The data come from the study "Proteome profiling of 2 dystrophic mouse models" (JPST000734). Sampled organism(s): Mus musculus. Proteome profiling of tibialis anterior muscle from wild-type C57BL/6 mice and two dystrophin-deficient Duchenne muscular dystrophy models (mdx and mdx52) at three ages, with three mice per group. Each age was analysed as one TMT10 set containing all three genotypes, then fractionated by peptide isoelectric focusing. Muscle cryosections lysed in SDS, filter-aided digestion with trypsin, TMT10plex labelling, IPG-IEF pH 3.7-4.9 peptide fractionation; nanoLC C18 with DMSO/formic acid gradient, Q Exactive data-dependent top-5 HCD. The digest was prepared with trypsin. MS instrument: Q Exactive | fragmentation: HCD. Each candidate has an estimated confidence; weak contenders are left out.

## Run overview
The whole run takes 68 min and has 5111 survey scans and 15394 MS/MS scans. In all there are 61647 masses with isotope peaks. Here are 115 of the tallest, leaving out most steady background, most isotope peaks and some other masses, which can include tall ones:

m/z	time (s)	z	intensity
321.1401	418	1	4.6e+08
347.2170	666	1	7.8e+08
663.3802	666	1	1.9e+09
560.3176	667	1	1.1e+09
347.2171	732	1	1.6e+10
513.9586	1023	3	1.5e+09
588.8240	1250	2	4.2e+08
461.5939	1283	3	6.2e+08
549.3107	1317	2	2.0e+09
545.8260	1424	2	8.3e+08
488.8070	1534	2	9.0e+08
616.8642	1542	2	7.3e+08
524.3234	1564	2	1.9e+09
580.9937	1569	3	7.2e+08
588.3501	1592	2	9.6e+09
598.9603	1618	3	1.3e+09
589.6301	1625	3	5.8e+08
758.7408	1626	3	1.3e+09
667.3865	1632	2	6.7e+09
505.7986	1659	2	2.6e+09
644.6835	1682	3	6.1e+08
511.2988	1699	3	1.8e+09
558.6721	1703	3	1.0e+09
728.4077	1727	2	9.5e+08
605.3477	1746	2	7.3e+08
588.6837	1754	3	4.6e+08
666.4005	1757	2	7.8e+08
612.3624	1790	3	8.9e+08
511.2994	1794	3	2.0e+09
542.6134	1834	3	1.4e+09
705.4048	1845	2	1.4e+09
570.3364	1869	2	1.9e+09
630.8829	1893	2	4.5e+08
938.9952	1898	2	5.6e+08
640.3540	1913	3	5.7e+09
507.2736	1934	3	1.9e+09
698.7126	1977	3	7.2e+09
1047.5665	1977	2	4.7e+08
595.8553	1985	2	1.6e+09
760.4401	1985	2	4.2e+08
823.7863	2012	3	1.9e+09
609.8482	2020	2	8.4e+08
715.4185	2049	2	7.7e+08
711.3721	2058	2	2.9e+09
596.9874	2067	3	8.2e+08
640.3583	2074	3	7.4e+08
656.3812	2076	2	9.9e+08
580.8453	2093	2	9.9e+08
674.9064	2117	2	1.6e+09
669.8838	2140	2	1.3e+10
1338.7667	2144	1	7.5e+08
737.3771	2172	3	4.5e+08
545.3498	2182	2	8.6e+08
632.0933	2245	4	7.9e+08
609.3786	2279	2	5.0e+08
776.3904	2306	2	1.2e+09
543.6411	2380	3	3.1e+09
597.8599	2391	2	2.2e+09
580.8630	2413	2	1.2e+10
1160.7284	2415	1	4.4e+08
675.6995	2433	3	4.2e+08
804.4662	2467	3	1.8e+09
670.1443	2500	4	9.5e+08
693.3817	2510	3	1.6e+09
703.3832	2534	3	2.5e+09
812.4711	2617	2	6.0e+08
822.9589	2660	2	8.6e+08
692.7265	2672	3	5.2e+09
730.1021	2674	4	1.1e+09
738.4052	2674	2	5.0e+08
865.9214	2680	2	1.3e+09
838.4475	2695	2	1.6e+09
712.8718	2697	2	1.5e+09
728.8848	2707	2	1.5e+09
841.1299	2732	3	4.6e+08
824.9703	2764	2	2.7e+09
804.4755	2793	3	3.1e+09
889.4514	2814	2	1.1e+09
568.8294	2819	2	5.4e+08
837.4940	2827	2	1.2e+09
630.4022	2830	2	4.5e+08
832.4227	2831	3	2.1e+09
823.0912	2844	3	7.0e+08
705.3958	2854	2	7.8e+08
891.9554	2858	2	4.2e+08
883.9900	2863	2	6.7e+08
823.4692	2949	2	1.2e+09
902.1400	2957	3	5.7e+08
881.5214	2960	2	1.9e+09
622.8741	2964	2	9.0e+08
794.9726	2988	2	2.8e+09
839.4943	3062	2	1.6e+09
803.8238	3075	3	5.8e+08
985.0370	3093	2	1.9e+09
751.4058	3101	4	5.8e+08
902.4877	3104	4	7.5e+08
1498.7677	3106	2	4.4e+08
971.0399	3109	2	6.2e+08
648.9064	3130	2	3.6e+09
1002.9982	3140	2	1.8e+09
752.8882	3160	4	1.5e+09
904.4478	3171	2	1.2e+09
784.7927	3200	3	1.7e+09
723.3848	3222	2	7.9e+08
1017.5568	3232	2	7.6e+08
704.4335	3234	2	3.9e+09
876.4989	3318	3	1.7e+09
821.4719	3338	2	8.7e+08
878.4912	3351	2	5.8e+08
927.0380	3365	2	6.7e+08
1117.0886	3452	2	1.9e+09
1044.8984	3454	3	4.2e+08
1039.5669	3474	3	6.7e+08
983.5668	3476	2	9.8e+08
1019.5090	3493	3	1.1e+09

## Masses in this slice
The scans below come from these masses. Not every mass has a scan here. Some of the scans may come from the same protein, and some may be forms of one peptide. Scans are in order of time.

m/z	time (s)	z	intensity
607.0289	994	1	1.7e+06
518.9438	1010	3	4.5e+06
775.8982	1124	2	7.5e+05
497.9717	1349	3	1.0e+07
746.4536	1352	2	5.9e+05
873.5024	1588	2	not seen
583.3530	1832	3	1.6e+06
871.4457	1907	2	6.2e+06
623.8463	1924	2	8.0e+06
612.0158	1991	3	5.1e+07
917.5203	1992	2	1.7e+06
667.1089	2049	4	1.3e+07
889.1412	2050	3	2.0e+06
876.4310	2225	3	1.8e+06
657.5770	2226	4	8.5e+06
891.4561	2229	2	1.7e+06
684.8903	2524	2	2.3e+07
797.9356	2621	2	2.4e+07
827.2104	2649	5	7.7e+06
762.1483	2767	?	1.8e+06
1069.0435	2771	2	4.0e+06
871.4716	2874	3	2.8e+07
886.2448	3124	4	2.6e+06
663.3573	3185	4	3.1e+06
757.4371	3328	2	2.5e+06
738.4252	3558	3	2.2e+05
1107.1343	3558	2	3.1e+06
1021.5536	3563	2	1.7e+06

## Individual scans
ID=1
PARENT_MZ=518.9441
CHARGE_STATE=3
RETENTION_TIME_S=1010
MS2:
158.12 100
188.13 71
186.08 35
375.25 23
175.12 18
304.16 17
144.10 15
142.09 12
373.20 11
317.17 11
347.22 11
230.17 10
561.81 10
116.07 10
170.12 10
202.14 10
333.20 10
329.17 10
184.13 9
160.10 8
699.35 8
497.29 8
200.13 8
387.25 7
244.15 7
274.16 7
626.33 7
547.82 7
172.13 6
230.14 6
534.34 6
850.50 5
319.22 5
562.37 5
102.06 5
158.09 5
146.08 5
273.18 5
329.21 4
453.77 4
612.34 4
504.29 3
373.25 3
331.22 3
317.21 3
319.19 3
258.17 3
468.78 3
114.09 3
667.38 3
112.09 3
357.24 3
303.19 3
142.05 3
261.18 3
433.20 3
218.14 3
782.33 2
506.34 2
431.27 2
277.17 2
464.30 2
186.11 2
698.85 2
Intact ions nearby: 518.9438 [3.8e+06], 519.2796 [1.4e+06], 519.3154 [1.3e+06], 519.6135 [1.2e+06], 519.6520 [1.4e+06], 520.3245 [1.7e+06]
Suggested sequence: [TMT6plex]-GK[TMT6plex]EYGEEER, high, 90%
Protein: DnaJ homolog subfamily C member 25 (Dnajc25, A2ALW5)
Fragment ions: 175.12 (y1); 304.16 (y2); 230.17 (cleaved tag); 561.81 (b6++); 497.29 (b5++); 387.25 (b3++); 626.33 (b7++); 102.06 (imm(E)); 158.09 (y1-NH3); 468.78 (b4++); 112.09 (imm(R-NH3)); 433.20 (y3); 782.33 (y6)

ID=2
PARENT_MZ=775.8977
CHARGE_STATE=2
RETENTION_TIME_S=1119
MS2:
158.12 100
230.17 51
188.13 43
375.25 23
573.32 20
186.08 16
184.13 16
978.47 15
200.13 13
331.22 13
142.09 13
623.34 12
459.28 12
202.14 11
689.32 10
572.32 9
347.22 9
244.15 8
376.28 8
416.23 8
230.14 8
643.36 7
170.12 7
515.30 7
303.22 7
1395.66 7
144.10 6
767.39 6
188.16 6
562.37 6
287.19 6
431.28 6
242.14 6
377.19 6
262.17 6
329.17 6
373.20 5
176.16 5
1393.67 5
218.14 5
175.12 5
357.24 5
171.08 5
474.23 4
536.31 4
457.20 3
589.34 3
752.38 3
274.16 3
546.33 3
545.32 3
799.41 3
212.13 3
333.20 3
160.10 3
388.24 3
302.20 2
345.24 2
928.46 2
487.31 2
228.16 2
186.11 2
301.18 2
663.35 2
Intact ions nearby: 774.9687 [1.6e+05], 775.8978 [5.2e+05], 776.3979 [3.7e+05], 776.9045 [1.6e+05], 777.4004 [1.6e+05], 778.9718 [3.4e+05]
Suggested sequence: [TMT6plex]-TQNPEESC[Carbamidomethyl]K[TMT6plex], very high, 99%
Protein: Myosin XVIIIb (Myo18b, E9PV66)
Fragment ions: 230.17 (cleaved tag); 573.32 (b3); 978.47 (y6); 331.22 (b1); 623.34 (y3); 459.28 (b2); 376.28 (y1); 303.22 (a1); 767.39 (precursor-NH3++); 431.28 (a2); 536.31 (y2); 752.38 (y4); 545.32 (a3); 799.41 (b5); 928.46 (b6)

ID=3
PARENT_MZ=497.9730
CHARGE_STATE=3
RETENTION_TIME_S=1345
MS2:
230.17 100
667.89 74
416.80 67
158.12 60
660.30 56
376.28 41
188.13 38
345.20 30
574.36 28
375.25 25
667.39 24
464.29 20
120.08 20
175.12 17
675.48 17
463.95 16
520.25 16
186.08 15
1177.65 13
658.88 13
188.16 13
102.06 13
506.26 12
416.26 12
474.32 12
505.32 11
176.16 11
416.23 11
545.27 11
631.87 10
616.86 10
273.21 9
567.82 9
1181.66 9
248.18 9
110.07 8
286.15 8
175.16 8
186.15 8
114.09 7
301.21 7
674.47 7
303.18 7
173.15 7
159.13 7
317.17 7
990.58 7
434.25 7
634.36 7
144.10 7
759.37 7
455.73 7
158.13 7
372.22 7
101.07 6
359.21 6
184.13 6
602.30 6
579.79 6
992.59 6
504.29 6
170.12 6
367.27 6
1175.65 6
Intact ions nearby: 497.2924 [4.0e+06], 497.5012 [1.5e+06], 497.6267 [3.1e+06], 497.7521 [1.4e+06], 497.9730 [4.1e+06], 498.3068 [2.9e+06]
Suggested sequence: [TMT6plex]-DAEDVK[TMT6plex]K[TMT6plex], very high, 99%
Protein: Serine/threonine-protein kinase N2 (Pkn2, Q8BWW9) (or a close relative)
Fragment ions: 230.17 (cleaved tag); 416.80 (y3++); 660.30 (b4); 376.28 (y1); 345.20 (b1); 574.36 (y6++); 102.06 (imm(E)); 474.32 (y4++); 416.23 (b2); 759.37 (b5); 367.27 (y2++)

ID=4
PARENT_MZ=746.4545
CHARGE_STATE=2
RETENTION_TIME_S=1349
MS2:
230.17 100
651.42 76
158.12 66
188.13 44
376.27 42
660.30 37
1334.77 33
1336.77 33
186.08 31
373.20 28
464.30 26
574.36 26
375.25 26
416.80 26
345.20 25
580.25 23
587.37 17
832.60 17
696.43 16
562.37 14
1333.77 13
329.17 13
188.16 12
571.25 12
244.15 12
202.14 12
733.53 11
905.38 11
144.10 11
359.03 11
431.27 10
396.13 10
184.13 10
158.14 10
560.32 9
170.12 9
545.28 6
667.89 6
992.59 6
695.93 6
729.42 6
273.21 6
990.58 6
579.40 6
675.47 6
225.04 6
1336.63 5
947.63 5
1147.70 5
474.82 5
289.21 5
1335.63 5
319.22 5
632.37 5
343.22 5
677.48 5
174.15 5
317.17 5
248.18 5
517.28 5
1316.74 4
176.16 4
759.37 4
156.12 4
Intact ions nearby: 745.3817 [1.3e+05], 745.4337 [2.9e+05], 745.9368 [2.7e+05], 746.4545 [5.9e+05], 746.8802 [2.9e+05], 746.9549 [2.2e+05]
The same neutral mass as scan 3, in a different charge state and at about the same time. Shared peaks include that scan's b1, b4, b5, y1 and y6++.
Suggested sequence: [TMT6plex]-DAEDVK[TMT6plex]K[TMT6plex], high, 95%
Protein: Serine/threonine-protein kinase N2 (Pkn2, Q8BWW9) (or a close relative)
Fragment ions: 230.17 (cleaved tag); 376.27 (y1); 660.30 (b4); 574.36 (y6++); 345.20 (b1); 832.60 (y3); 733.53 (y2); 545.28 (b3); 947.63 (y4); 1147.70 (y6); 517.28 (a3); 759.37 (b5)

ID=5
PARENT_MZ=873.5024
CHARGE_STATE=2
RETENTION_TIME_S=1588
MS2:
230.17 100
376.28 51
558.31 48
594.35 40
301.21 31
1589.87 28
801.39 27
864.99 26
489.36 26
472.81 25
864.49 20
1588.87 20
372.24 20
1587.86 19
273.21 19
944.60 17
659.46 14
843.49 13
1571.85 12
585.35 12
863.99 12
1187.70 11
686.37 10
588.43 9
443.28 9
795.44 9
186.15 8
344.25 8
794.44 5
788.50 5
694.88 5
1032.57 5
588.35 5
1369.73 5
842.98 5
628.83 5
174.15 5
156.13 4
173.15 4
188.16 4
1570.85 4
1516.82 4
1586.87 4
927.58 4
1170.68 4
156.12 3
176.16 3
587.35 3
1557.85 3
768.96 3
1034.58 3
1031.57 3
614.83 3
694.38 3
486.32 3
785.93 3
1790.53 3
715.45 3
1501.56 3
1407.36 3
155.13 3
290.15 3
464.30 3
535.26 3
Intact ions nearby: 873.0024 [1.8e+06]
Suggested sequence: [TMT6plex]-AAADQDREAVLK[TMT6plex] picked at isotope +1, very high, 99%
Protein: Atypical kinase COQ8A, mitochondrial (Coq8a, Q60936)
Fragment ions: 230.17 (cleaved tag); 376.28 (y1); 558.31 (b4); 594.35 (y8++); 301.21 (b1); 801.39 (b6); 864.99 (precursor-NH3++ isotope); 489.36 (y2); 472.81 (y6++); 864.49 (precursor-NH3++); 372.24 (b2); 273.21 (a1); 944.60 (y6); 659.46 (y4); 585.35 (y8-H2O++); 863.99 (precursor-H2O++); 1187.70 (y8); 686.37 (b5); 588.43 (y3); 443.28 (b3); 344.25 (a2); 788.50 (y5); 1369.73 (b11); 628.83 (b10++); 927.58 (y6-NH3); 1170.68 (y8-NH3); 464.30 (y6-NH3++); 535.26 (b8-NH3++)

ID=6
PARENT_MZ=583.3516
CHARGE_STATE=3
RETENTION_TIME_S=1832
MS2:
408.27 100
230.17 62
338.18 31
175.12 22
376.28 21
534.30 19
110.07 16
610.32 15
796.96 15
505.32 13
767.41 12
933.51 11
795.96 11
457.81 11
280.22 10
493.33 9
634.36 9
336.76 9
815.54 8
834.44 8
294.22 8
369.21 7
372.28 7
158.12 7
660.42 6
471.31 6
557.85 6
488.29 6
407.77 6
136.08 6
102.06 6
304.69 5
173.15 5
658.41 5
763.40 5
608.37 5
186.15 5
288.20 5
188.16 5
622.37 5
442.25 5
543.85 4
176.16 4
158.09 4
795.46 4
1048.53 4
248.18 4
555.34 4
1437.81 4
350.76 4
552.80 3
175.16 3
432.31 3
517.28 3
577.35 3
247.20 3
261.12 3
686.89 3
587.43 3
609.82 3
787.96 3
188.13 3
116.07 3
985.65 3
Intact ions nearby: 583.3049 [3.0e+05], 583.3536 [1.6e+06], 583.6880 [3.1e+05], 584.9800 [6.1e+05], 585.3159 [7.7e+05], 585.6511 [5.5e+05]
Suggested sequence: [TMT6plex]-K[TMT6plex]IDVAEEEK[TMT6plex], very high, 99%
Protein: Troponin I, fast skeletal muscle (Tnni2, P13412)
Fragment ions: 408.27 (b3++); 230.17 (cleaved tag); 376.28 (y1); 505.32 (y2); 933.51 (y6); 457.81 (b4++); 493.33 (b5++); 634.36 (y3); 815.54 (b3); 834.44 (y5); 294.22 (b1++); 557.85 (b6++); 488.29 (y2-NH3); 102.06 (imm(E)); 763.40 (y4); 622.37 (b7++); 1048.53 (y7); 350.76 (b2++); 577.35 (precursor-H2O+++); 686.89 (b8++); 587.43 (b1); 985.65 (b5)

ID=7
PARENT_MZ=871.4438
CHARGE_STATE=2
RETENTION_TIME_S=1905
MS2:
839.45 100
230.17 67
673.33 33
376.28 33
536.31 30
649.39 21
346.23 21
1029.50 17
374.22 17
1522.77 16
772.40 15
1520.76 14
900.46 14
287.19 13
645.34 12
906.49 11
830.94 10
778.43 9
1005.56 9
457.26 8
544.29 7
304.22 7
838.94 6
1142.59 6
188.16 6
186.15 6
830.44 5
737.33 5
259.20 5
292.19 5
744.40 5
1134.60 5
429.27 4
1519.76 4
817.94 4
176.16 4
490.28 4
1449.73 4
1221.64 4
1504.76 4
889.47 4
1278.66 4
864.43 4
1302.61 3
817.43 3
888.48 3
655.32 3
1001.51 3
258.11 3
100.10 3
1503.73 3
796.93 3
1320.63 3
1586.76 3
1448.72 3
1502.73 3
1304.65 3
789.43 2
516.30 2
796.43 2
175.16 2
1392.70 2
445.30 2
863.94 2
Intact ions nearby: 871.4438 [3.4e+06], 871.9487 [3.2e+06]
Suggested sequence: [TMT6plex]-GSM[Oxidation]SEVQELC[Carbamidomethyl]K[TMT6plex], very high, 99%
Protein: Troponin I, fast skeletal muscle (Tnni2, P13412)
Fragment ions: 839.45 (precursor-CH4SO++); 230.17 (cleaved tag); 673.33 (b5-CH4SO); 376.28 (y1); 536.31 (y2); 649.39 (y3); 346.23 (a2); 1029.50 (b8-CH4SO); 374.22 (b2); 772.40 (b6-CH4SO); 900.46 (b7-CH4SO); 287.19 (b1); 906.49 (y5); 778.43 (y4); 1005.56 (y6); 457.26 (b3-CH4SO); 544.29 (b4-CH4SO); 1142.59 (b9-CH4SO); 737.33 (b5); 259.20 (a1); 1134.60 (y7); 1221.64 (y8); 889.47 (y5-NH3); 1302.61 (b10-CH4SO); 888.48 (y5-H2O)

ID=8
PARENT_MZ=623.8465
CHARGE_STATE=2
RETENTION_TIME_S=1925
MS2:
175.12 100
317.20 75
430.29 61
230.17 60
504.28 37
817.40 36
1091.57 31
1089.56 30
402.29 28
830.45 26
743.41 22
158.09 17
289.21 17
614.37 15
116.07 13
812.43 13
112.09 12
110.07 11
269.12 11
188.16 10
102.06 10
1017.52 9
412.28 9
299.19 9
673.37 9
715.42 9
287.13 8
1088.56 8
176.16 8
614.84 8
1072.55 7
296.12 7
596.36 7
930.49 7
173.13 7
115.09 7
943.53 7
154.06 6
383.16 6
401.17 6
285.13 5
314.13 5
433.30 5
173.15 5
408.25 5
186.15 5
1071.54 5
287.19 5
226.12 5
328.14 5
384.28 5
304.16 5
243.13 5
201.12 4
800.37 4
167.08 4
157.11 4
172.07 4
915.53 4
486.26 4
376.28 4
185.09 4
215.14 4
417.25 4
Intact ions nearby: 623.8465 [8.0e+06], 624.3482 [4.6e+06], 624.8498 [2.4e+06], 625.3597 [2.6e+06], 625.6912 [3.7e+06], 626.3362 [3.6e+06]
Suggested sequence: [TMT6plex]-SLPSESLER, very high, 99%
Protein: DENN domain-containing protein 4C (Dennd4c, A6H8H2)
Fragment ions: 175.12 (y1); 317.20 (b1); 430.29 (b2); 230.17 (cleaved tag); 504.28 (y4); 817.40 (y7); 402.29 (a2); 830.45 (b6); 743.41 (b5); 158.09 (y1-NH3); 289.21 (a1); 614.37 (b4); 812.43 (b6-H2O); 112.09 (imm(R-NH3)); 102.06 (imm(E)); 412.28 (b2-H2O); 715.42 (a5); 287.13 (y2-NH3); 614.84 (precursor-H2O++); 296.12 (int. PSE-H2O); 596.36 (b4-H2O); 930.49 (y8); 173.13 (int. SL-CO); 943.53 (b7); 401.17 (int. PSES); 314.13 (int. PSE); 304.16 (y2); 243.13 (int. LE); 201.12 (int. SL); 800.37 (y7-NH3); 167.08 (int. PS-H2O); 157.11 (y1-H2O); 915.53 (a7); 185.09 (int. PS); 215.14 (int. LE-CO); 417.25 (y3)

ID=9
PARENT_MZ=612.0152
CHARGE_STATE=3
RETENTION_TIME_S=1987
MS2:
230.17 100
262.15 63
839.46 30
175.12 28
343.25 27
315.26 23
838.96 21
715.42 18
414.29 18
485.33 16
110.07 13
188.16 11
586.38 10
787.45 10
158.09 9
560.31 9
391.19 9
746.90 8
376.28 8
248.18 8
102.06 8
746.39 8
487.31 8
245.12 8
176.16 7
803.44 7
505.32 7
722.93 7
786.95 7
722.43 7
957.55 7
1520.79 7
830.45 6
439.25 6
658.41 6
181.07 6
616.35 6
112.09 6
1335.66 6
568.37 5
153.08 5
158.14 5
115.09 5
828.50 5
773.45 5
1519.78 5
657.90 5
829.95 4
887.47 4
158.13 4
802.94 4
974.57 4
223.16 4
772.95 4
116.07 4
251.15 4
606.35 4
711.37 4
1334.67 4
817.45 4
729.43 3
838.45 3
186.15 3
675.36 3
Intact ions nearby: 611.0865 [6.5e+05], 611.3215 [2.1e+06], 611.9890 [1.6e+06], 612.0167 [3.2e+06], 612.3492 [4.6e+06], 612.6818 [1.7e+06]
Suggested sequence: [TMT6plex]-IAATELEK[TMT6plex]EESR, very high, 99%
Protein: Troponin I, fast skeletal muscle (Tnni2, P13412)
Fragment ions: 230.17 (cleaved tag); 262.15 (y2); 175.12 (y1); 343.25 (b1); 315.26 (a1); 715.42 (b5); 414.29 (b2); 485.33 (b3); 586.38 (b4); 787.45 (b10++ isotope); 158.09 (y1-NH3); 560.31 (y7++); 391.19 (y3); 746.90 (y11++ isotope); 102.06 (imm(E)); 746.39 (y11++); 487.31 (int. EK[TMT6plex]); 245.12 (y2-NH3); 722.93 (b9++ isotope); 786.95 (b10++); 722.43 (b9++); 957.55 (b7); 439.25 (y5++); 658.41 (b8++ isotope); 616.35 (int. EK[TMT6plex]E); 112.09 (imm(R-NH3)); 568.37 (b4-H2O); 828.50 (b6); 657.90 (b8++); 729.43 (int. ELEK[TMT6plex]); 675.36 (y9++)

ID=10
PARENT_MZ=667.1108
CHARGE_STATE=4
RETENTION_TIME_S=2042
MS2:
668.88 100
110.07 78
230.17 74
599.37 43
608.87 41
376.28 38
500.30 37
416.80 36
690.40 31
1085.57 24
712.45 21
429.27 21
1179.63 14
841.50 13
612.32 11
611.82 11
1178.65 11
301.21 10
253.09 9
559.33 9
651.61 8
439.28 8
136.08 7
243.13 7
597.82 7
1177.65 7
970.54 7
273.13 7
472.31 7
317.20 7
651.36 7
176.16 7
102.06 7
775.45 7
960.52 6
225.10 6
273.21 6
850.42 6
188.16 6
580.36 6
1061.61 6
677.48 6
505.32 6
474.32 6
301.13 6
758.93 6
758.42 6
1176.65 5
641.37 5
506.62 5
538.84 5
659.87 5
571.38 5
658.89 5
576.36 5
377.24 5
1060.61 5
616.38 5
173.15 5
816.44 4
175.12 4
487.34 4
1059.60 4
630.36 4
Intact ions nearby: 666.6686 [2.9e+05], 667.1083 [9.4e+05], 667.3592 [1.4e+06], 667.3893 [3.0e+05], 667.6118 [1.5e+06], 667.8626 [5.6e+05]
Suggested sequence: [TMT6plex]-AQAVLEEDHYGM[Oxidation]EDVK[TMT6plex]K[TMT6plex], very high, 99%
Protein: Lon protease homolog, mitochondrial (Lonp1, Q8CGK3)
Fragment ions: 110.07 (imm(H)); 230.17 (cleaved tag); 599.37 (b4); 376.28 (y1); 500.30 (b3); 416.80 (y3++); 1085.57 (b8); 712.45 (b5); 429.27 (b2); 841.50 (b6); 612.32 (b9++ isotope); 611.82 (b9++); 301.21 (b1); 253.09 (int. DH); 136.08 (imm(Y)); 243.13 (int. LE); 970.54 (b7); 273.13 (int. HY-CO); 472.31 (a3); 102.06 (imm(E)); 225.10 (int. DH-CO); 273.21 (a1); 474.32 (y4++); 301.13 (int. HY); 538.84 (y5++); 571.38 (a4)

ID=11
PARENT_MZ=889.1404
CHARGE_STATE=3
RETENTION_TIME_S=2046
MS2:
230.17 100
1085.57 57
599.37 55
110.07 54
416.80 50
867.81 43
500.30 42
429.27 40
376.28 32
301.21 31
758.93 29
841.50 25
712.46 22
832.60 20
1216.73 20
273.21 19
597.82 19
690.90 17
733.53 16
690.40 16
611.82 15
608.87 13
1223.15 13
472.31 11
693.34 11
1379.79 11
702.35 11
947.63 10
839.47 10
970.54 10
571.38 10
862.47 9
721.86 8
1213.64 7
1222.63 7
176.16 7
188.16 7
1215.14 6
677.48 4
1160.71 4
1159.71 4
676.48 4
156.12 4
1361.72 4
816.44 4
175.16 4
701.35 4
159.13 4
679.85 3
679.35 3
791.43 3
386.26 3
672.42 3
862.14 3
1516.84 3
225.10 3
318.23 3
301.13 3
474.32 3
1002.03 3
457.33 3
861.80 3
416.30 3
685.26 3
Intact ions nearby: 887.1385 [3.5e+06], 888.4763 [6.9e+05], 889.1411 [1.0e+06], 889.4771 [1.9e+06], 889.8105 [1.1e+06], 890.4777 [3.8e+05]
The same neutral mass as scan 10, at another charge and at about the same time. Shared peaks include scan 10's b5, b6, b7, b8, b9++, y1, y3++ and y4++.
Suggested sequence: [TMT6plex]-AQAVLEEDHYGM[Oxidation]EDVK[TMT6plex]K[TMT6plex], very high, 99%
Protein: Lon protease homolog, mitochondrial (Lonp1, Q8CGK3)
Fragment ions: 230.17 (cleaved tag); 1085.57 (b8); 599.37 (b4); 110.07 (imm(H)); 416.80 (y3++); 867.81 (precursor-CH4SO+++); 500.30 (b3); 429.27 (b2); 376.28 (y1); 301.21 (b1); 841.50 (b6); 712.46 (b5); 832.60 (y3); 1216.73 (y7-CH4SO); 273.21 (a1); 733.53 (y2); 611.82 (b9++); 472.31 (a3); 1379.79 (y8-CH4SO); 947.63 (y4); 970.54 (b7); 571.38 (a4); 721.86 (b11++); 1222.63 (b9); 1160.71 (y6-CH4SO isotope); 1159.71 (y6-CH4SO); 301.13 (int. HY); 474.32 (y4++); 457.33 (int. VK[TMT6plex])

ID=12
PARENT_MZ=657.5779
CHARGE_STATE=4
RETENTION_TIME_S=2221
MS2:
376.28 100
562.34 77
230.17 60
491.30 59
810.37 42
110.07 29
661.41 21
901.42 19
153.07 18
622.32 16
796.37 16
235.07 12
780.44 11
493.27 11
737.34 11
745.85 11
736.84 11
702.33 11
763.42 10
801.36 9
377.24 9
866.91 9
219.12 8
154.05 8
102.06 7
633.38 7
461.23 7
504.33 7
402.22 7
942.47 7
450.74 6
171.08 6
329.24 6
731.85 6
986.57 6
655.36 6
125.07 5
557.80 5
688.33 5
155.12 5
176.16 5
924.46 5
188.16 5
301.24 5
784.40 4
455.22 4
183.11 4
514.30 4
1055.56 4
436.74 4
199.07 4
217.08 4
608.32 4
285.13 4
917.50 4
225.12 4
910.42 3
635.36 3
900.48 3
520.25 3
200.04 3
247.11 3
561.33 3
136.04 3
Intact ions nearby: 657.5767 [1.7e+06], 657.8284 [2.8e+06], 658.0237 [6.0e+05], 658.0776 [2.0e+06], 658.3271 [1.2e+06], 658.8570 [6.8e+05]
Suggested sequence: [TMT6plex]-FHTVRDEEC[Carbamidomethyl]SELSM[Oxidation]VADK[TMT6plex], very high, 99%
Protein: Major urinary protein 11 (Mup11, P04938) (or a close relative)
Fragment ions: 376.28 (y1); 562.34 (y3); 230.17 (cleaved tag); 491.30 (y2); 810.37 (b11++); 110.07 (imm(H)); 661.41 (y4); 901.42 (b13-H2O++); 622.32 (b8++); 235.07 (int. SM[Oxidation]); 493.27 (b6++); 737.34 (b10-NH3++); 745.85 (b10++); 736.84 (b10-H2O++); 702.33 (b9++); 801.36 (b11-H2O++); 377.24 (b1); 866.91 (b12++); 219.12 (int. M[Oxidation]V-CO); 102.06 (imm(E)); 557.80 (b7++); 514.30 (b2); 199.07 (int. SE-H2O); 217.08 (int. SE); 910.42 (b13++); 247.11 (int. M[Oxidation]V)

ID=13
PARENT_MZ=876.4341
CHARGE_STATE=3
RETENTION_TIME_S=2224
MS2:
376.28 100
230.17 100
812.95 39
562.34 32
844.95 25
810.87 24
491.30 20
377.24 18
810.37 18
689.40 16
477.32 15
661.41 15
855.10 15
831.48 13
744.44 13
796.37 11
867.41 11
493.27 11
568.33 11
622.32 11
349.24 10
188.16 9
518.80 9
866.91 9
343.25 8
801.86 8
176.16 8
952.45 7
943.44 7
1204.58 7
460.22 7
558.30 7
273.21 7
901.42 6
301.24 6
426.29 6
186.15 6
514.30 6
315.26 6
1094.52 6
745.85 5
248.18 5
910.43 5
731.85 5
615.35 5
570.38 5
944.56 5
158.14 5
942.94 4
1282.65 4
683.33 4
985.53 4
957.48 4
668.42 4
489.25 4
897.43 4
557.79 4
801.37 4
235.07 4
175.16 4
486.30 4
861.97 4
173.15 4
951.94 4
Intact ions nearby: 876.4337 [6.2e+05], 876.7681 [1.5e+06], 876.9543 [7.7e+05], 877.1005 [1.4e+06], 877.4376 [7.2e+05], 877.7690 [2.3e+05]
Same neutral mass as scan 12, in a different charge state and at about the same time. Recurring here: scan 12's b10++, b11++, b12++, b13++, y1, y2, y3 and y4.
Suggested sequence: [TMT6plex]-FHTVRDEEC[Carbamidomethyl]SELSM[Oxidation]VADK[TMT6plex], very high, 99%
Protein: Major urinary protein 11 (Mup11, P04938) (or a close relative)
Fragment ions: 376.28 (y1); 230.17 (cleaved tag); 562.34 (y3); 810.87 (b11++ isotope); 491.30 (y2); 377.24 (b1); 810.37 (b11++); 661.41 (y4); 855.10 (precursor-CH4SO+++); 831.48 (y6-CH4SO); 744.44 (y5-CH4SO); 867.41 (b12++ isotope); 493.27 (b6++); 622.32 (b8++); 349.24 (a1); 866.91 (b12++); 801.86 (b11-NH3++); 901.42 (b13-H2O++); 514.30 (b2); 745.85 (b10++); 910.43 (b13++); 615.35 (b3); 944.56 (y7-CH4SO); 985.53 (b6); 557.79 (b7++); 801.37 (b11-H2O++); 486.30 (a2)

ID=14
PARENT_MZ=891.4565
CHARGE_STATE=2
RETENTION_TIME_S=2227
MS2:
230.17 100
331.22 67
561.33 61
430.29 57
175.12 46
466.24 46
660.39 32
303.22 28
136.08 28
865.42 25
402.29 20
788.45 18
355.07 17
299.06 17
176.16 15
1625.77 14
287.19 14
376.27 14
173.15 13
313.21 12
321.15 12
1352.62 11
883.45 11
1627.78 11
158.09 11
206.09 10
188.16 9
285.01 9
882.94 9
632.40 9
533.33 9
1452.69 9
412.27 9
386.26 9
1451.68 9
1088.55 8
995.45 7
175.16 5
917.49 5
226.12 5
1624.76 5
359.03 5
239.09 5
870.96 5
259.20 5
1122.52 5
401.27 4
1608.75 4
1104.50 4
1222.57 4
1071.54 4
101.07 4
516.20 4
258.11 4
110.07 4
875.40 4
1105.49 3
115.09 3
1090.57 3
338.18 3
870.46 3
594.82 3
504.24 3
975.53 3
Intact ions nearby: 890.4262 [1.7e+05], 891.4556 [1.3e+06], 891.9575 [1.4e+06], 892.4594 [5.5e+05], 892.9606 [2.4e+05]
Suggested sequence: [TMT6plex]-TVMVQEGNVEGAYR, very high, 99%
Protein: Small ribosomal subunit protein bS21m (Mrps21, P58059)
Fragment ions: 230.17 (cleaved tag); 331.22 (b1); 561.33 (b3); 430.29 (b2); 175.12 (y1); 466.24 (y4); 660.39 (b4); 303.22 (a1); 136.08 (imm(Y)); 865.42 (y8); 402.29 (a2); 788.45 (b5); 321.15 (y2-NH3); 1352.62 (y12); 883.45 (precursor-NH3++ isotope); 158.09 (y1-NH3); 882.94 (precursor-NH3++); 632.40 (a4); 533.33 (a3); 1452.69 (y13 isotope); 412.27 (b2-H2O); 1451.68 (y13); 1088.55 (b8); 917.49 (b6); 1122.52 (y10); 1104.50 (y10-H2O); 1071.54 (b8-NH3); 101.07 (imm(Q)); 258.11 (int. QE); 1105.49 (y10-NH3); 338.18 (y2)

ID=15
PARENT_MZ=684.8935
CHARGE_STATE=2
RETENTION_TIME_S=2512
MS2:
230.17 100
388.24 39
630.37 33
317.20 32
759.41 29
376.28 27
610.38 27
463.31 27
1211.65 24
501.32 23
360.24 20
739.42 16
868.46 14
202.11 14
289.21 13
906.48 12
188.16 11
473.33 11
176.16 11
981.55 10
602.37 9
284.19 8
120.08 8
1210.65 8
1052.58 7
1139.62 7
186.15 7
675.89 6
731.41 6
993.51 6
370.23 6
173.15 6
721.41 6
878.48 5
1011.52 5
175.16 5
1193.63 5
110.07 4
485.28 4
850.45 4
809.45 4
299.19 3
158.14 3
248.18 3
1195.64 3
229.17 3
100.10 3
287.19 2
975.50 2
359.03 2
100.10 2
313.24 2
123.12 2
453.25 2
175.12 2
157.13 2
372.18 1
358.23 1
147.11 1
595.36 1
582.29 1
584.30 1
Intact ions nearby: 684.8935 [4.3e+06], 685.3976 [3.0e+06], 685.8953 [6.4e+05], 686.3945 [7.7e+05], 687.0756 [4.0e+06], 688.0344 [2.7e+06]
Suggested sequence: [TMT6plex]-SALEEFSK[TMT6plex], very high, 99%
Protein: SWI/SNF complex subunit SMARCC2 (Smarcc2, Q6PDG5)
Fragment ions: 230.17 (cleaved tag); 388.24 (b2); 630.37 (b4); 317.20 (b1); 759.41 (b5); 376.28 (y1); 610.38 (y3); 463.31 (y2); 501.32 (b3); 360.24 (a2); 739.42 (y4); 868.46 (y5); 289.21 (a1); 906.48 (b6); 473.33 (a3); 981.55 (y6); 602.37 (a4); 120.08 (imm(F)); 1052.58 (y7); 675.89 (precursor-H2O++); 731.41 (a5); 993.51 (b7); 370.23 (b2-H2O); 721.41 (y4-H2O); 878.48 (a6); 850.45 (y5-H2O); 975.50 (b7-H2O); 372.18 (int. LEE)

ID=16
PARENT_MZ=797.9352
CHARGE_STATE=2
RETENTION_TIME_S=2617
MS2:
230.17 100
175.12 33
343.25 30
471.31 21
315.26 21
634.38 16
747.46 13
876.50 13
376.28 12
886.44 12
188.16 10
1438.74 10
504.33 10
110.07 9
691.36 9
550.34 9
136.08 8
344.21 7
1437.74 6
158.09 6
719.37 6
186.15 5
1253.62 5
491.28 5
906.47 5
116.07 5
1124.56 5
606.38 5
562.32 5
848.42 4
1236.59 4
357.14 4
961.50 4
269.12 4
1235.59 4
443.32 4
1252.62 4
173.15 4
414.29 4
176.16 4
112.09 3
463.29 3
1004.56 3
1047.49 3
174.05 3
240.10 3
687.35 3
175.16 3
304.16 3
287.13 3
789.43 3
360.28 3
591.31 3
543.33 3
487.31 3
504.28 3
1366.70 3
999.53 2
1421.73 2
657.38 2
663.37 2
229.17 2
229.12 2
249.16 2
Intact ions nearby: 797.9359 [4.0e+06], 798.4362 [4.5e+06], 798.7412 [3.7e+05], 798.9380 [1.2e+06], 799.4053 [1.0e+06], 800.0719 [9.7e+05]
Suggested sequence: [TMT6plex]-IQYLEQSTVER, very high, 99%
Protein: Myosin XVIIIb (Myo18b, E9PV66)
Fragment ions: 230.17 (cleaved tag); 175.12 (y1); 343.25 (b1); 471.31 (b2); 315.26 (a1); 634.38 (b3); 747.46 (b4); 876.50 (b5); 136.08 (imm(Y)); 158.09 (y1-NH3); 719.37 (y6); 1253.62 (y10 isotope); 1124.56 (y9); 606.38 (a3); 848.42 (y7); 1236.59 (y10-NH3 isotope); 961.50 (y8); 1235.59 (y10-NH3); 443.32 (a2); 1252.62 (y10); 112.09 (imm(R-NH3)); 1004.56 (b6); 304.16 (y2); 287.13 (y2-NH3); 789.43 (precursor-NH3++); 591.31 (y5); 504.28 (y4); 229.12 (int. VE)

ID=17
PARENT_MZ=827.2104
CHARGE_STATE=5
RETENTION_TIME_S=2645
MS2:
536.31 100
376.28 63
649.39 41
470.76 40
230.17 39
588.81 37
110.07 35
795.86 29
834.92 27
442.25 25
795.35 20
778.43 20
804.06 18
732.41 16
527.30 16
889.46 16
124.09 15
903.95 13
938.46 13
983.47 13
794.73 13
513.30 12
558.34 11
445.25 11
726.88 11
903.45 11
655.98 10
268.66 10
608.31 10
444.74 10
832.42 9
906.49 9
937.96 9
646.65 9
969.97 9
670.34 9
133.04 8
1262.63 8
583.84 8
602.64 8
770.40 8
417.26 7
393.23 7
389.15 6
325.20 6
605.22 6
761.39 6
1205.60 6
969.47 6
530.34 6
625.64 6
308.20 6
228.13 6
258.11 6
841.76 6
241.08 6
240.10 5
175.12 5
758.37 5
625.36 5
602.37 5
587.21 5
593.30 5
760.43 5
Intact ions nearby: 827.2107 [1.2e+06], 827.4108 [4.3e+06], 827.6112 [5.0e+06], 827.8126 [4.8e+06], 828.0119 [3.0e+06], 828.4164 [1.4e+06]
Relative to scan 7, the neutral mass is about 2390.14 Da heavier. Recurring here: scan 7's y1, y2, y3, y4 and y5.
Suggested sequence: [TMT6plex]-ESEK[TMT6plex]EN[Deamidated]YLSEHC[Carbamidomethyl]PPLHIP[Oxidation]GSMSEVQELC[Carbamidomethyl]K[TMT6plex], moderate, 65%; or [TMT6plex]-ESEK[TMT6plex]EN[Deamidated]YLSEHC[Carbamidomethyl]PPLHIPGSM[Oxidation]SEVQELC[Carbamidomethyl]K[TMT6plex], very low, 30%
The doubt is over which residue is modified.
Protein: Troponin I, fast skeletal muscle (Tnni2, P13412)
Fragment ions, taking the likeliest candidate: 536.31 (y2); 376.28 (y1); 649.39 (y3); 230.17 (cleaved tag); 588.81 (b6++); 110.07 (imm(H)); 834.92 (b10++); 778.43 (y4); 804.06 (b16+++); 889.46 (y5-NH3); 903.95 (b11++ isotope); 983.47 (b12++); 558.34 (int. PPLHI); 445.25 (int. PPLH); 726.88 (b8++); 903.45 (b11++); 655.98 (b12+++); 268.66 (y2++); 444.74 (y5-H2O++); 906.49 (y5); 670.34 (b7++); 133.04 (imm(C(cam))); 602.64 (b11+++); 770.40 (b9++); 389.15 (int. P[Oxidation]GSM); 325.20 (y3++); 605.22 (int. P[Oxidation]GSMSE); 1205.60 (b16++); 308.20 (int. PPL); 228.13 (int. VQ); 258.11 (int. QE); 841.76 (b17+++); 240.10 (int. QE-H2O); 758.37 (b15+++); 760.43 (y4-H2O)

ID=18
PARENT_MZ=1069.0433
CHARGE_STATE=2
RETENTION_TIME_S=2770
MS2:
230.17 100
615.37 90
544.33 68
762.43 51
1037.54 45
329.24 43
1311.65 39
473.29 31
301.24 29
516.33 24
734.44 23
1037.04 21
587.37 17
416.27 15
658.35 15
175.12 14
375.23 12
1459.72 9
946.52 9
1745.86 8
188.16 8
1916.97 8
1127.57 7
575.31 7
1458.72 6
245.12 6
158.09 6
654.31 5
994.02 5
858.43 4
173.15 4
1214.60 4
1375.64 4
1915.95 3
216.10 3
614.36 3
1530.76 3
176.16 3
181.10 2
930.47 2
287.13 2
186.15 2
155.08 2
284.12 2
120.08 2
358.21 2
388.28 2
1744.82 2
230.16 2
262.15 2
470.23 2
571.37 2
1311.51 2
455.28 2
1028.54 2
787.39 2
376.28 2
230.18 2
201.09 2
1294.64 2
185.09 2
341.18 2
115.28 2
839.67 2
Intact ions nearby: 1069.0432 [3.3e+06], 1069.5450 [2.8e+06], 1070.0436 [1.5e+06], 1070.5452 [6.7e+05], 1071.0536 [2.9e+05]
Suggested sequence: [TMT6plex]-VSGAAFPSPTAAEM[Oxidation]AEISR, very high, 99%
Protein: Mitochondrial fission factor (Mff, A0A1S6GWG0)
Fragment ions: 230.17 (cleaved tag); 615.37 (b5); 544.33 (b4); 762.43 (b6); 1037.54 (precursor-CH4SO++ isotope); 329.24 (b1); 1311.65 (y13-CH4SO); 473.29 (b3); 301.24 (a1); 516.33 (a4); 734.44 (a6); 1037.04 (precursor-CH4SO++); 587.37 (a5); 416.27 (b2); 658.35 (y6-CH4SO); 175.12 (y1); 375.23 (y3); 1459.72 (y14-CH4SO isotope); 946.52 (b8); 1127.57 (y11-CH4SO); 575.31 (y5); 1458.72 (y14-CH4SO); 245.12 (y2-NH3); 158.09 (y1-NH3); 858.43 (y8-CH4SO); 1214.60 (y12-CH4SO); 1375.64 (y13); 216.10 (int. SGA); 287.13 (int. SGAA); 120.08 (imm(F)); 358.21 (y3-NH3); 388.28 (a2); 262.15 (y2); 470.23 (int. PTAAE); 455.28 (b3-H2O); 787.39 (y7-CH4SO); 201.09 (int. AE); 185.09 (int. PS); 341.18 (int. PTAA)

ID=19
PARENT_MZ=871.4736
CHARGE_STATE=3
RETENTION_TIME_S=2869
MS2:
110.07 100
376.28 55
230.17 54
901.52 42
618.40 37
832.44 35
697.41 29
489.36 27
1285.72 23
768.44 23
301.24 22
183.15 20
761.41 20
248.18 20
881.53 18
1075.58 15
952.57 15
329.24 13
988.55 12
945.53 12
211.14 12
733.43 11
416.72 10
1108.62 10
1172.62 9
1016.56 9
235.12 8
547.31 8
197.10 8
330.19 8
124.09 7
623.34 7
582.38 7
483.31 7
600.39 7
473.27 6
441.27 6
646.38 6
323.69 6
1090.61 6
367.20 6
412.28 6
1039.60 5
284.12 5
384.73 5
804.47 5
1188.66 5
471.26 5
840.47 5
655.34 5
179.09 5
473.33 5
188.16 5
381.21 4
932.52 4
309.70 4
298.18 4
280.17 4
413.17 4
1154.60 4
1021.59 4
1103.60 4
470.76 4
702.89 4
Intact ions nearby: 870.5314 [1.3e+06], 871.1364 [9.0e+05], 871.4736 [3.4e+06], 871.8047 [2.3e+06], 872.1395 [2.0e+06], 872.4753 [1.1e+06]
Suggested sequence: [TMT6plex]-VM[Oxidation]AVDALASSHPLSSPADEIK[TMT6plex], very high, 99%
Protein: Aminopeptidase N (Anpep, P97449)
Fragment ions: 110.07 (imm(H)); 376.28 (y1); 230.17 (cleaved tag); 901.52 (y6); 618.40 (y3); 832.44 (b6); 697.41 (b5-CH4SO); 489.36 (y2); 1285.72 (y10); 768.44 (b6-CH4SO); 301.24 (a1); 183.15 (int. PL-CO); 761.41 (b5); 881.53 (b7-CH4SO); 1075.58 (y8); 952.57 (b8-CH4SO); 329.24 (b1); 988.55 (y7); 945.53 (b7); 211.14 (int. PL); 733.43 (y4); 1172.62 (b10-H2O); 1016.56 (b8); 235.12 (int. HP); 547.31 (b3); 582.38 (b4-CH4SO); 483.31 (b3-CH4SO); 600.39 (y3-H2O); 646.38 (b4); 412.28 (b2-CH4SO); 1039.60 (b9-CH4SO); 284.12 (int. PAD); 804.47 (y5); 1188.66 (y9); 655.34 (b11-H2O++); 298.18 (int. PLS); 280.17 (int. PLS-H2O); 413.17 (int. PADE); 1103.60 (b9); 702.89 (y11-H2O++)

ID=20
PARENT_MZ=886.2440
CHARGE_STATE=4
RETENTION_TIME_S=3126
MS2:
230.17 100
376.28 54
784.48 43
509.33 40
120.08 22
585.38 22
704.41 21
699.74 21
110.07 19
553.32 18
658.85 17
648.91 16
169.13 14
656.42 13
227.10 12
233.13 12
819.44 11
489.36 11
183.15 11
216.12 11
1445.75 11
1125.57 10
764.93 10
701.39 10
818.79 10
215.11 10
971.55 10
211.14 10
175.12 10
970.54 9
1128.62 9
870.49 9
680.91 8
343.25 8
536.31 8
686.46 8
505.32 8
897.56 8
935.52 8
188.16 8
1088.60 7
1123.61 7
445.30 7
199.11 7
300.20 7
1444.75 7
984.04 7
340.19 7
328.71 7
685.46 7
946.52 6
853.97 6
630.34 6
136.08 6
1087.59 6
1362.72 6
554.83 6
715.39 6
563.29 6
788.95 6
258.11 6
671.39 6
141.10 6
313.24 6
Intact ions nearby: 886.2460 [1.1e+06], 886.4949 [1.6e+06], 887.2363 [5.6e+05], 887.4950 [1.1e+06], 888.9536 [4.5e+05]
Suggested sequence: [TMT6plex]-LLEAQIATGGIIDPK[Succinyl]ESHRLPVDM[Oxidation]AYK[TMT6plex] picked at isotope +2, very low, 35%; or anything else, moderate, 65%
Protein: Desmoplakin (Dsp, E9Q557), if the peptide is right
Fragment ions: 230.17 (cleaved tag); 376.28 (y1); 784.48 (b5); 585.38 (b3); 110.07 (imm(H)); 656.42 (b4); 343.25 (b1); 897.56 (b6); 136.08 (imm(Y))

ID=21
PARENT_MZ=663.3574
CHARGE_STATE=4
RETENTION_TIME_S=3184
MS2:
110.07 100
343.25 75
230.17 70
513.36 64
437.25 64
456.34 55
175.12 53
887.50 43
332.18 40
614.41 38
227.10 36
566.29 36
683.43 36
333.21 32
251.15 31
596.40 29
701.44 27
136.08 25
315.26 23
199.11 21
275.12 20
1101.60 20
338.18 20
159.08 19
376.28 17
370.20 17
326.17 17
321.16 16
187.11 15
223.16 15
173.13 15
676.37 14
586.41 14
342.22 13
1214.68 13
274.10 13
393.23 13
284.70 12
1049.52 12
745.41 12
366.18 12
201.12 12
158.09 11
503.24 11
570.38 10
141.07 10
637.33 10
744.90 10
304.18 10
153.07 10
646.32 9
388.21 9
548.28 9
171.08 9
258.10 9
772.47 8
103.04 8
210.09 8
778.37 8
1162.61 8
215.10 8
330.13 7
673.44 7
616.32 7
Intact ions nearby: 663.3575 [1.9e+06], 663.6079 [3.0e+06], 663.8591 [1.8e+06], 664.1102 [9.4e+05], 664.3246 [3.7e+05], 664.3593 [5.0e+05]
Suggested sequence: [TMT6plex]-LLGTSADVDIHHLASLDPEVYR, very high, 99%
Protein: Ubiquitin-protein ligase E3C (Ube3c, Q80U95)
Fragment ions: 110.07 (imm(H)); 343.25 (b1); 230.17 (cleaved tag); 513.36 (b3); 437.25 (y3); 456.34 (b2); 175.12 (y1); 887.50 (b7); 332.18 (y5++); 614.41 (b4); 227.10 (int. PE); 566.29 (y4); 683.43 (b5-H2O); 251.15 (int. IH); 596.40 (b4-H2O); 701.44 (b5); 136.08 (imm(Y)); 315.26 (a1); 199.11 (int. PE-CO); 275.12 (int. HH); 1101.60 (b9); 338.18 (y2); 159.08 (int. GT); 326.17 (int. LDP); 321.16 (y2-NH3); 187.11 (int. DV-CO); 223.16 (int. IH-CO); 173.13 (int. SL-CO); 676.37 (b11++); 586.41 (a4); 1214.68 (b10); 274.10 (int. SAD); 1049.52 (y9); 745.41 (b12++ isotope); 366.18 (int. DIH); 201.12 (int. SL); 158.09 (y1-NH3); 503.24 (int. DIHH); 141.07 (int. GT-H2O); 744.90 (b12++); 646.32 (y5-NH3); 388.21 (int. IHH); 548.28 (y4-H2O); 772.47 (b6); 778.37 (y6); 1162.61 (y10); 215.10 (int. DV); 330.13 (int. DVD); 673.44 (a5)

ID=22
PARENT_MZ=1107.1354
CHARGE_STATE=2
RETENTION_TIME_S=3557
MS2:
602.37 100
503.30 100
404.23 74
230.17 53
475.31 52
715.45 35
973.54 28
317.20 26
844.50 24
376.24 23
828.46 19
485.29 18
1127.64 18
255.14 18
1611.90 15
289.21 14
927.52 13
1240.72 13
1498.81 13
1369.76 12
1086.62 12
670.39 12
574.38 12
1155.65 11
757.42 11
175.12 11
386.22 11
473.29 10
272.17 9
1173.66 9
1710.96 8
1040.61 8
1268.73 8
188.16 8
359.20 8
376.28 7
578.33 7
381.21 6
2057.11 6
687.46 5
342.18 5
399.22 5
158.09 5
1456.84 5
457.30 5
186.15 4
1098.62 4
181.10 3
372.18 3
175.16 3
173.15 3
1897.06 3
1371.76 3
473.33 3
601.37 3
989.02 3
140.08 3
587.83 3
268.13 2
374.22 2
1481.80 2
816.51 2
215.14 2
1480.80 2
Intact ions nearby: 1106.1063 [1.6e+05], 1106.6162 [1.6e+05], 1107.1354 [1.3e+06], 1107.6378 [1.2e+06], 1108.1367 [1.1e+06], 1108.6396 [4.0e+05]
Suggested sequence: [TMT6plex]-SSVVIEELSLVASPTLSPR, very high, 99%
Protein: Serine/threonine-protein kinase N2 (Pkn2, Q8BWW9)
Fragment ions: 602.37 (b4); 503.30 (b3); 404.23 (b2); 230.17 (cleaved tag); 475.31 (a3); 715.45 (b5); 973.54 (b7); 317.20 (b1); 844.50 (b6); 376.24 (a2); 828.46 (y8); 485.29 (b3-H2O); 1127.64 (y11); 255.14 (y2-NH3); 1611.90 (y15); 289.21 (a1); 927.52 (y9); 1240.72 (y12); 1498.81 (y14); 1369.76 (y13); 1086.62 (b8); 670.39 (y6); 574.38 (a4); 1155.65 (b9-H2O); 757.42 (y7); 175.12 (y1); 386.22 (b2-H2O); 272.17 (y2); 1173.66 (b9); 1710.96 (y16); 1040.61 (y10); 1268.73 (b10-H2O); 359.20 (y3); 687.46 (a5); 342.18 (y3-NH3); 399.22 (int. SPTL); 158.09 (y1-NH3); 1456.84 (b12); 1098.62 (precursor-NH3++); 372.18 (int. IEE); 1897.06 (y18); 1481.80 (y14-H2O isotope); 816.51 (a6); 215.14 (int. TL); 1480.80 (y14-H2O)

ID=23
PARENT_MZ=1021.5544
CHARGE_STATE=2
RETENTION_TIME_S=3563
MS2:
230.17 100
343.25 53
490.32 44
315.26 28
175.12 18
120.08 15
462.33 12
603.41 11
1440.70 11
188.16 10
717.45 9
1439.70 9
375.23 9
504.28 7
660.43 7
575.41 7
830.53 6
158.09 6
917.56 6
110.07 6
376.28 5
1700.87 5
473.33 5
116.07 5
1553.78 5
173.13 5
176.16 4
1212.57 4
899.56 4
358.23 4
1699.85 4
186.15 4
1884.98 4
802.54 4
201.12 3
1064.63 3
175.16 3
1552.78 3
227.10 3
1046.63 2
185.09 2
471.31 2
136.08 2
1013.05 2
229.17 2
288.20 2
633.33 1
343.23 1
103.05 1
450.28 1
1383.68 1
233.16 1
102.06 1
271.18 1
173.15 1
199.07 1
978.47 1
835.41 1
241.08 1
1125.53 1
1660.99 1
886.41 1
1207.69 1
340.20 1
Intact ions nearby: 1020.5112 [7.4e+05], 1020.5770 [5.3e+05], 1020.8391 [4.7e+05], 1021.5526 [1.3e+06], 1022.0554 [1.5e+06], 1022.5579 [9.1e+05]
Suggested sequence: unidentified

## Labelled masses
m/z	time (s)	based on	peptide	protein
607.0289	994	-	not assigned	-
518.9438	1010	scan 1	[TMT6plex]-GK[TMT6plex]EYGEEER	Dnajc25
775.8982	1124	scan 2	[TMT6plex]-TQNPEESC[Carbamidomethyl]K[TMT6plex]	Myo18b
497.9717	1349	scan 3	[TMT6plex]-DAEDVK[TMT6plex]K[TMT6plex]	Pkn2 (or a close relative)
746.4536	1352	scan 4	[TMT6plex]-DAEDVK[TMT6plex]K[TMT6plex]	Pkn2 (or a close relative)
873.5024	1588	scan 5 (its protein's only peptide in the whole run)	[TMT6plex]-AAADQDREAVLK[TMT6plex] picked at isotope +1	Coq8a (rests on one peptide)
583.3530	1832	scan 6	[TMT6plex]-K[TMT6plex]IDVAEEEK[TMT6plex]	Tnni2
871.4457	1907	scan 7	[TMT6plex]-GSM[Oxidation]SEVQELC[Carbamidomethyl]K[TMT6plex]	Tnni2
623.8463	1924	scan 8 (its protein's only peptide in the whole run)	[TMT6plex]-SLPSESLER	Dennd4c (rests on one peptide)
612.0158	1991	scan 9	[TMT6plex]-IAATELEK[TMT6plex]EESR	Tnni2
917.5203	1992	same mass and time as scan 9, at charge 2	[TMT6plex]-IAATELEK[TMT6plex]EESR	Tnni2
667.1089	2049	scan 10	[TMT6plex]-AQAVLEEDHYGM[Oxidation]EDVK[TMT6plex]K[TMT6plex]	Lonp1
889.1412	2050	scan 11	[TMT6plex]-AQAVLEEDHYGM[Oxidation]EDVK[TMT6plex]K[TMT6plex]	Lonp1
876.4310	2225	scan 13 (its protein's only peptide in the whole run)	[TMT6plex]-FHTVRDEEC[Carbamidomethyl]SELSM[Oxidation]VADK[TMT6plex]	Mup11 (or a close relative) (rests on one peptide)
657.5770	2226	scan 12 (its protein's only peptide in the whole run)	[TMT6plex]-FHTVRDEEC[Carbamidomethyl]SELSM[Oxidation]VADK[TMT6plex]	Mup11 (or a close relative) (rests on one peptide)
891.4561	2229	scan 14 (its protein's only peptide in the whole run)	[TMT6plex]-TVMVQEGNVEGAYR	Mrps21 (rests on one peptide)
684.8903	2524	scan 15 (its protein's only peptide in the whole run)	[TMT6plex]-SALEEFSK[TMT6plex]	Smarcc2 (rests on one peptide)
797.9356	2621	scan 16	[TMT6plex]-IQYLEQSTVER	Myo18b
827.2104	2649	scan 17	[TMT6plex]-ESEK[TMT6plex]EN[Deamidated]YLSEHC[Carbamidomethyl]PPLHIP[Oxidation]GSMSEVQELC[Carbamidomethyl]K[TMT6plex] (site uncertain)	Tnni2
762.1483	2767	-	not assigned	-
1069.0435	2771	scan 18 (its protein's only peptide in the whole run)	[TMT6plex]-VSGAAFPSPTAAEM[Oxidation]AEISR	Mff (rests on one peptide)
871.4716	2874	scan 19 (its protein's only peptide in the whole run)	[TMT6plex]-VM[Oxidation]AVDALASSHPLSSPADEIK[TMT6plex]	Anpep (rests on one peptide)
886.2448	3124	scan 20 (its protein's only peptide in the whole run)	[TMT6plex]-LLEAQIATGGIIDPK[Succinyl]ESHRLPVDM[Oxidation]AYK[TMT6plex] picked at isotope +2 (only a guess)	Dsp, if the peptide is right (rests on one peptide)
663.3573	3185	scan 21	[TMT6plex]-LLGTSADVDIHHLASLDPEVYR	Ube3c
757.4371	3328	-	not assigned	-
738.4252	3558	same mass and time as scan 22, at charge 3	[TMT6plex]-SSVVIEELSLVASPTLSPR	Pkn2
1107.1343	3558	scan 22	[TMT6plex]-SSVVIEELSLVASPTLSPR	Pkn2
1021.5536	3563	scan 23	not assigned	-

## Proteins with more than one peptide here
- Scans 2 and 16: 2 peptides of Myosin XVIIIb (Myo18b, E9PV66). These scans cover residues 449-457 and 1992-2002 of its 2605 residues.
- Scans 3, 4 and 22: 2 peptides of Serine/threonine-protein kinase N2 (Pkn2, Q8BWW9). These scans cover residues 289-307 and 905-911 of its 983 residues. 1 of the peptides could also come from a close relative.
- Scans 6, 7, 9 and 17: 4 peptides of Troponin I, fast skeletal muscle (Tnni2, P13412). These scans cover residues 25-36, 38-66 and 71-79 of its 182 residues.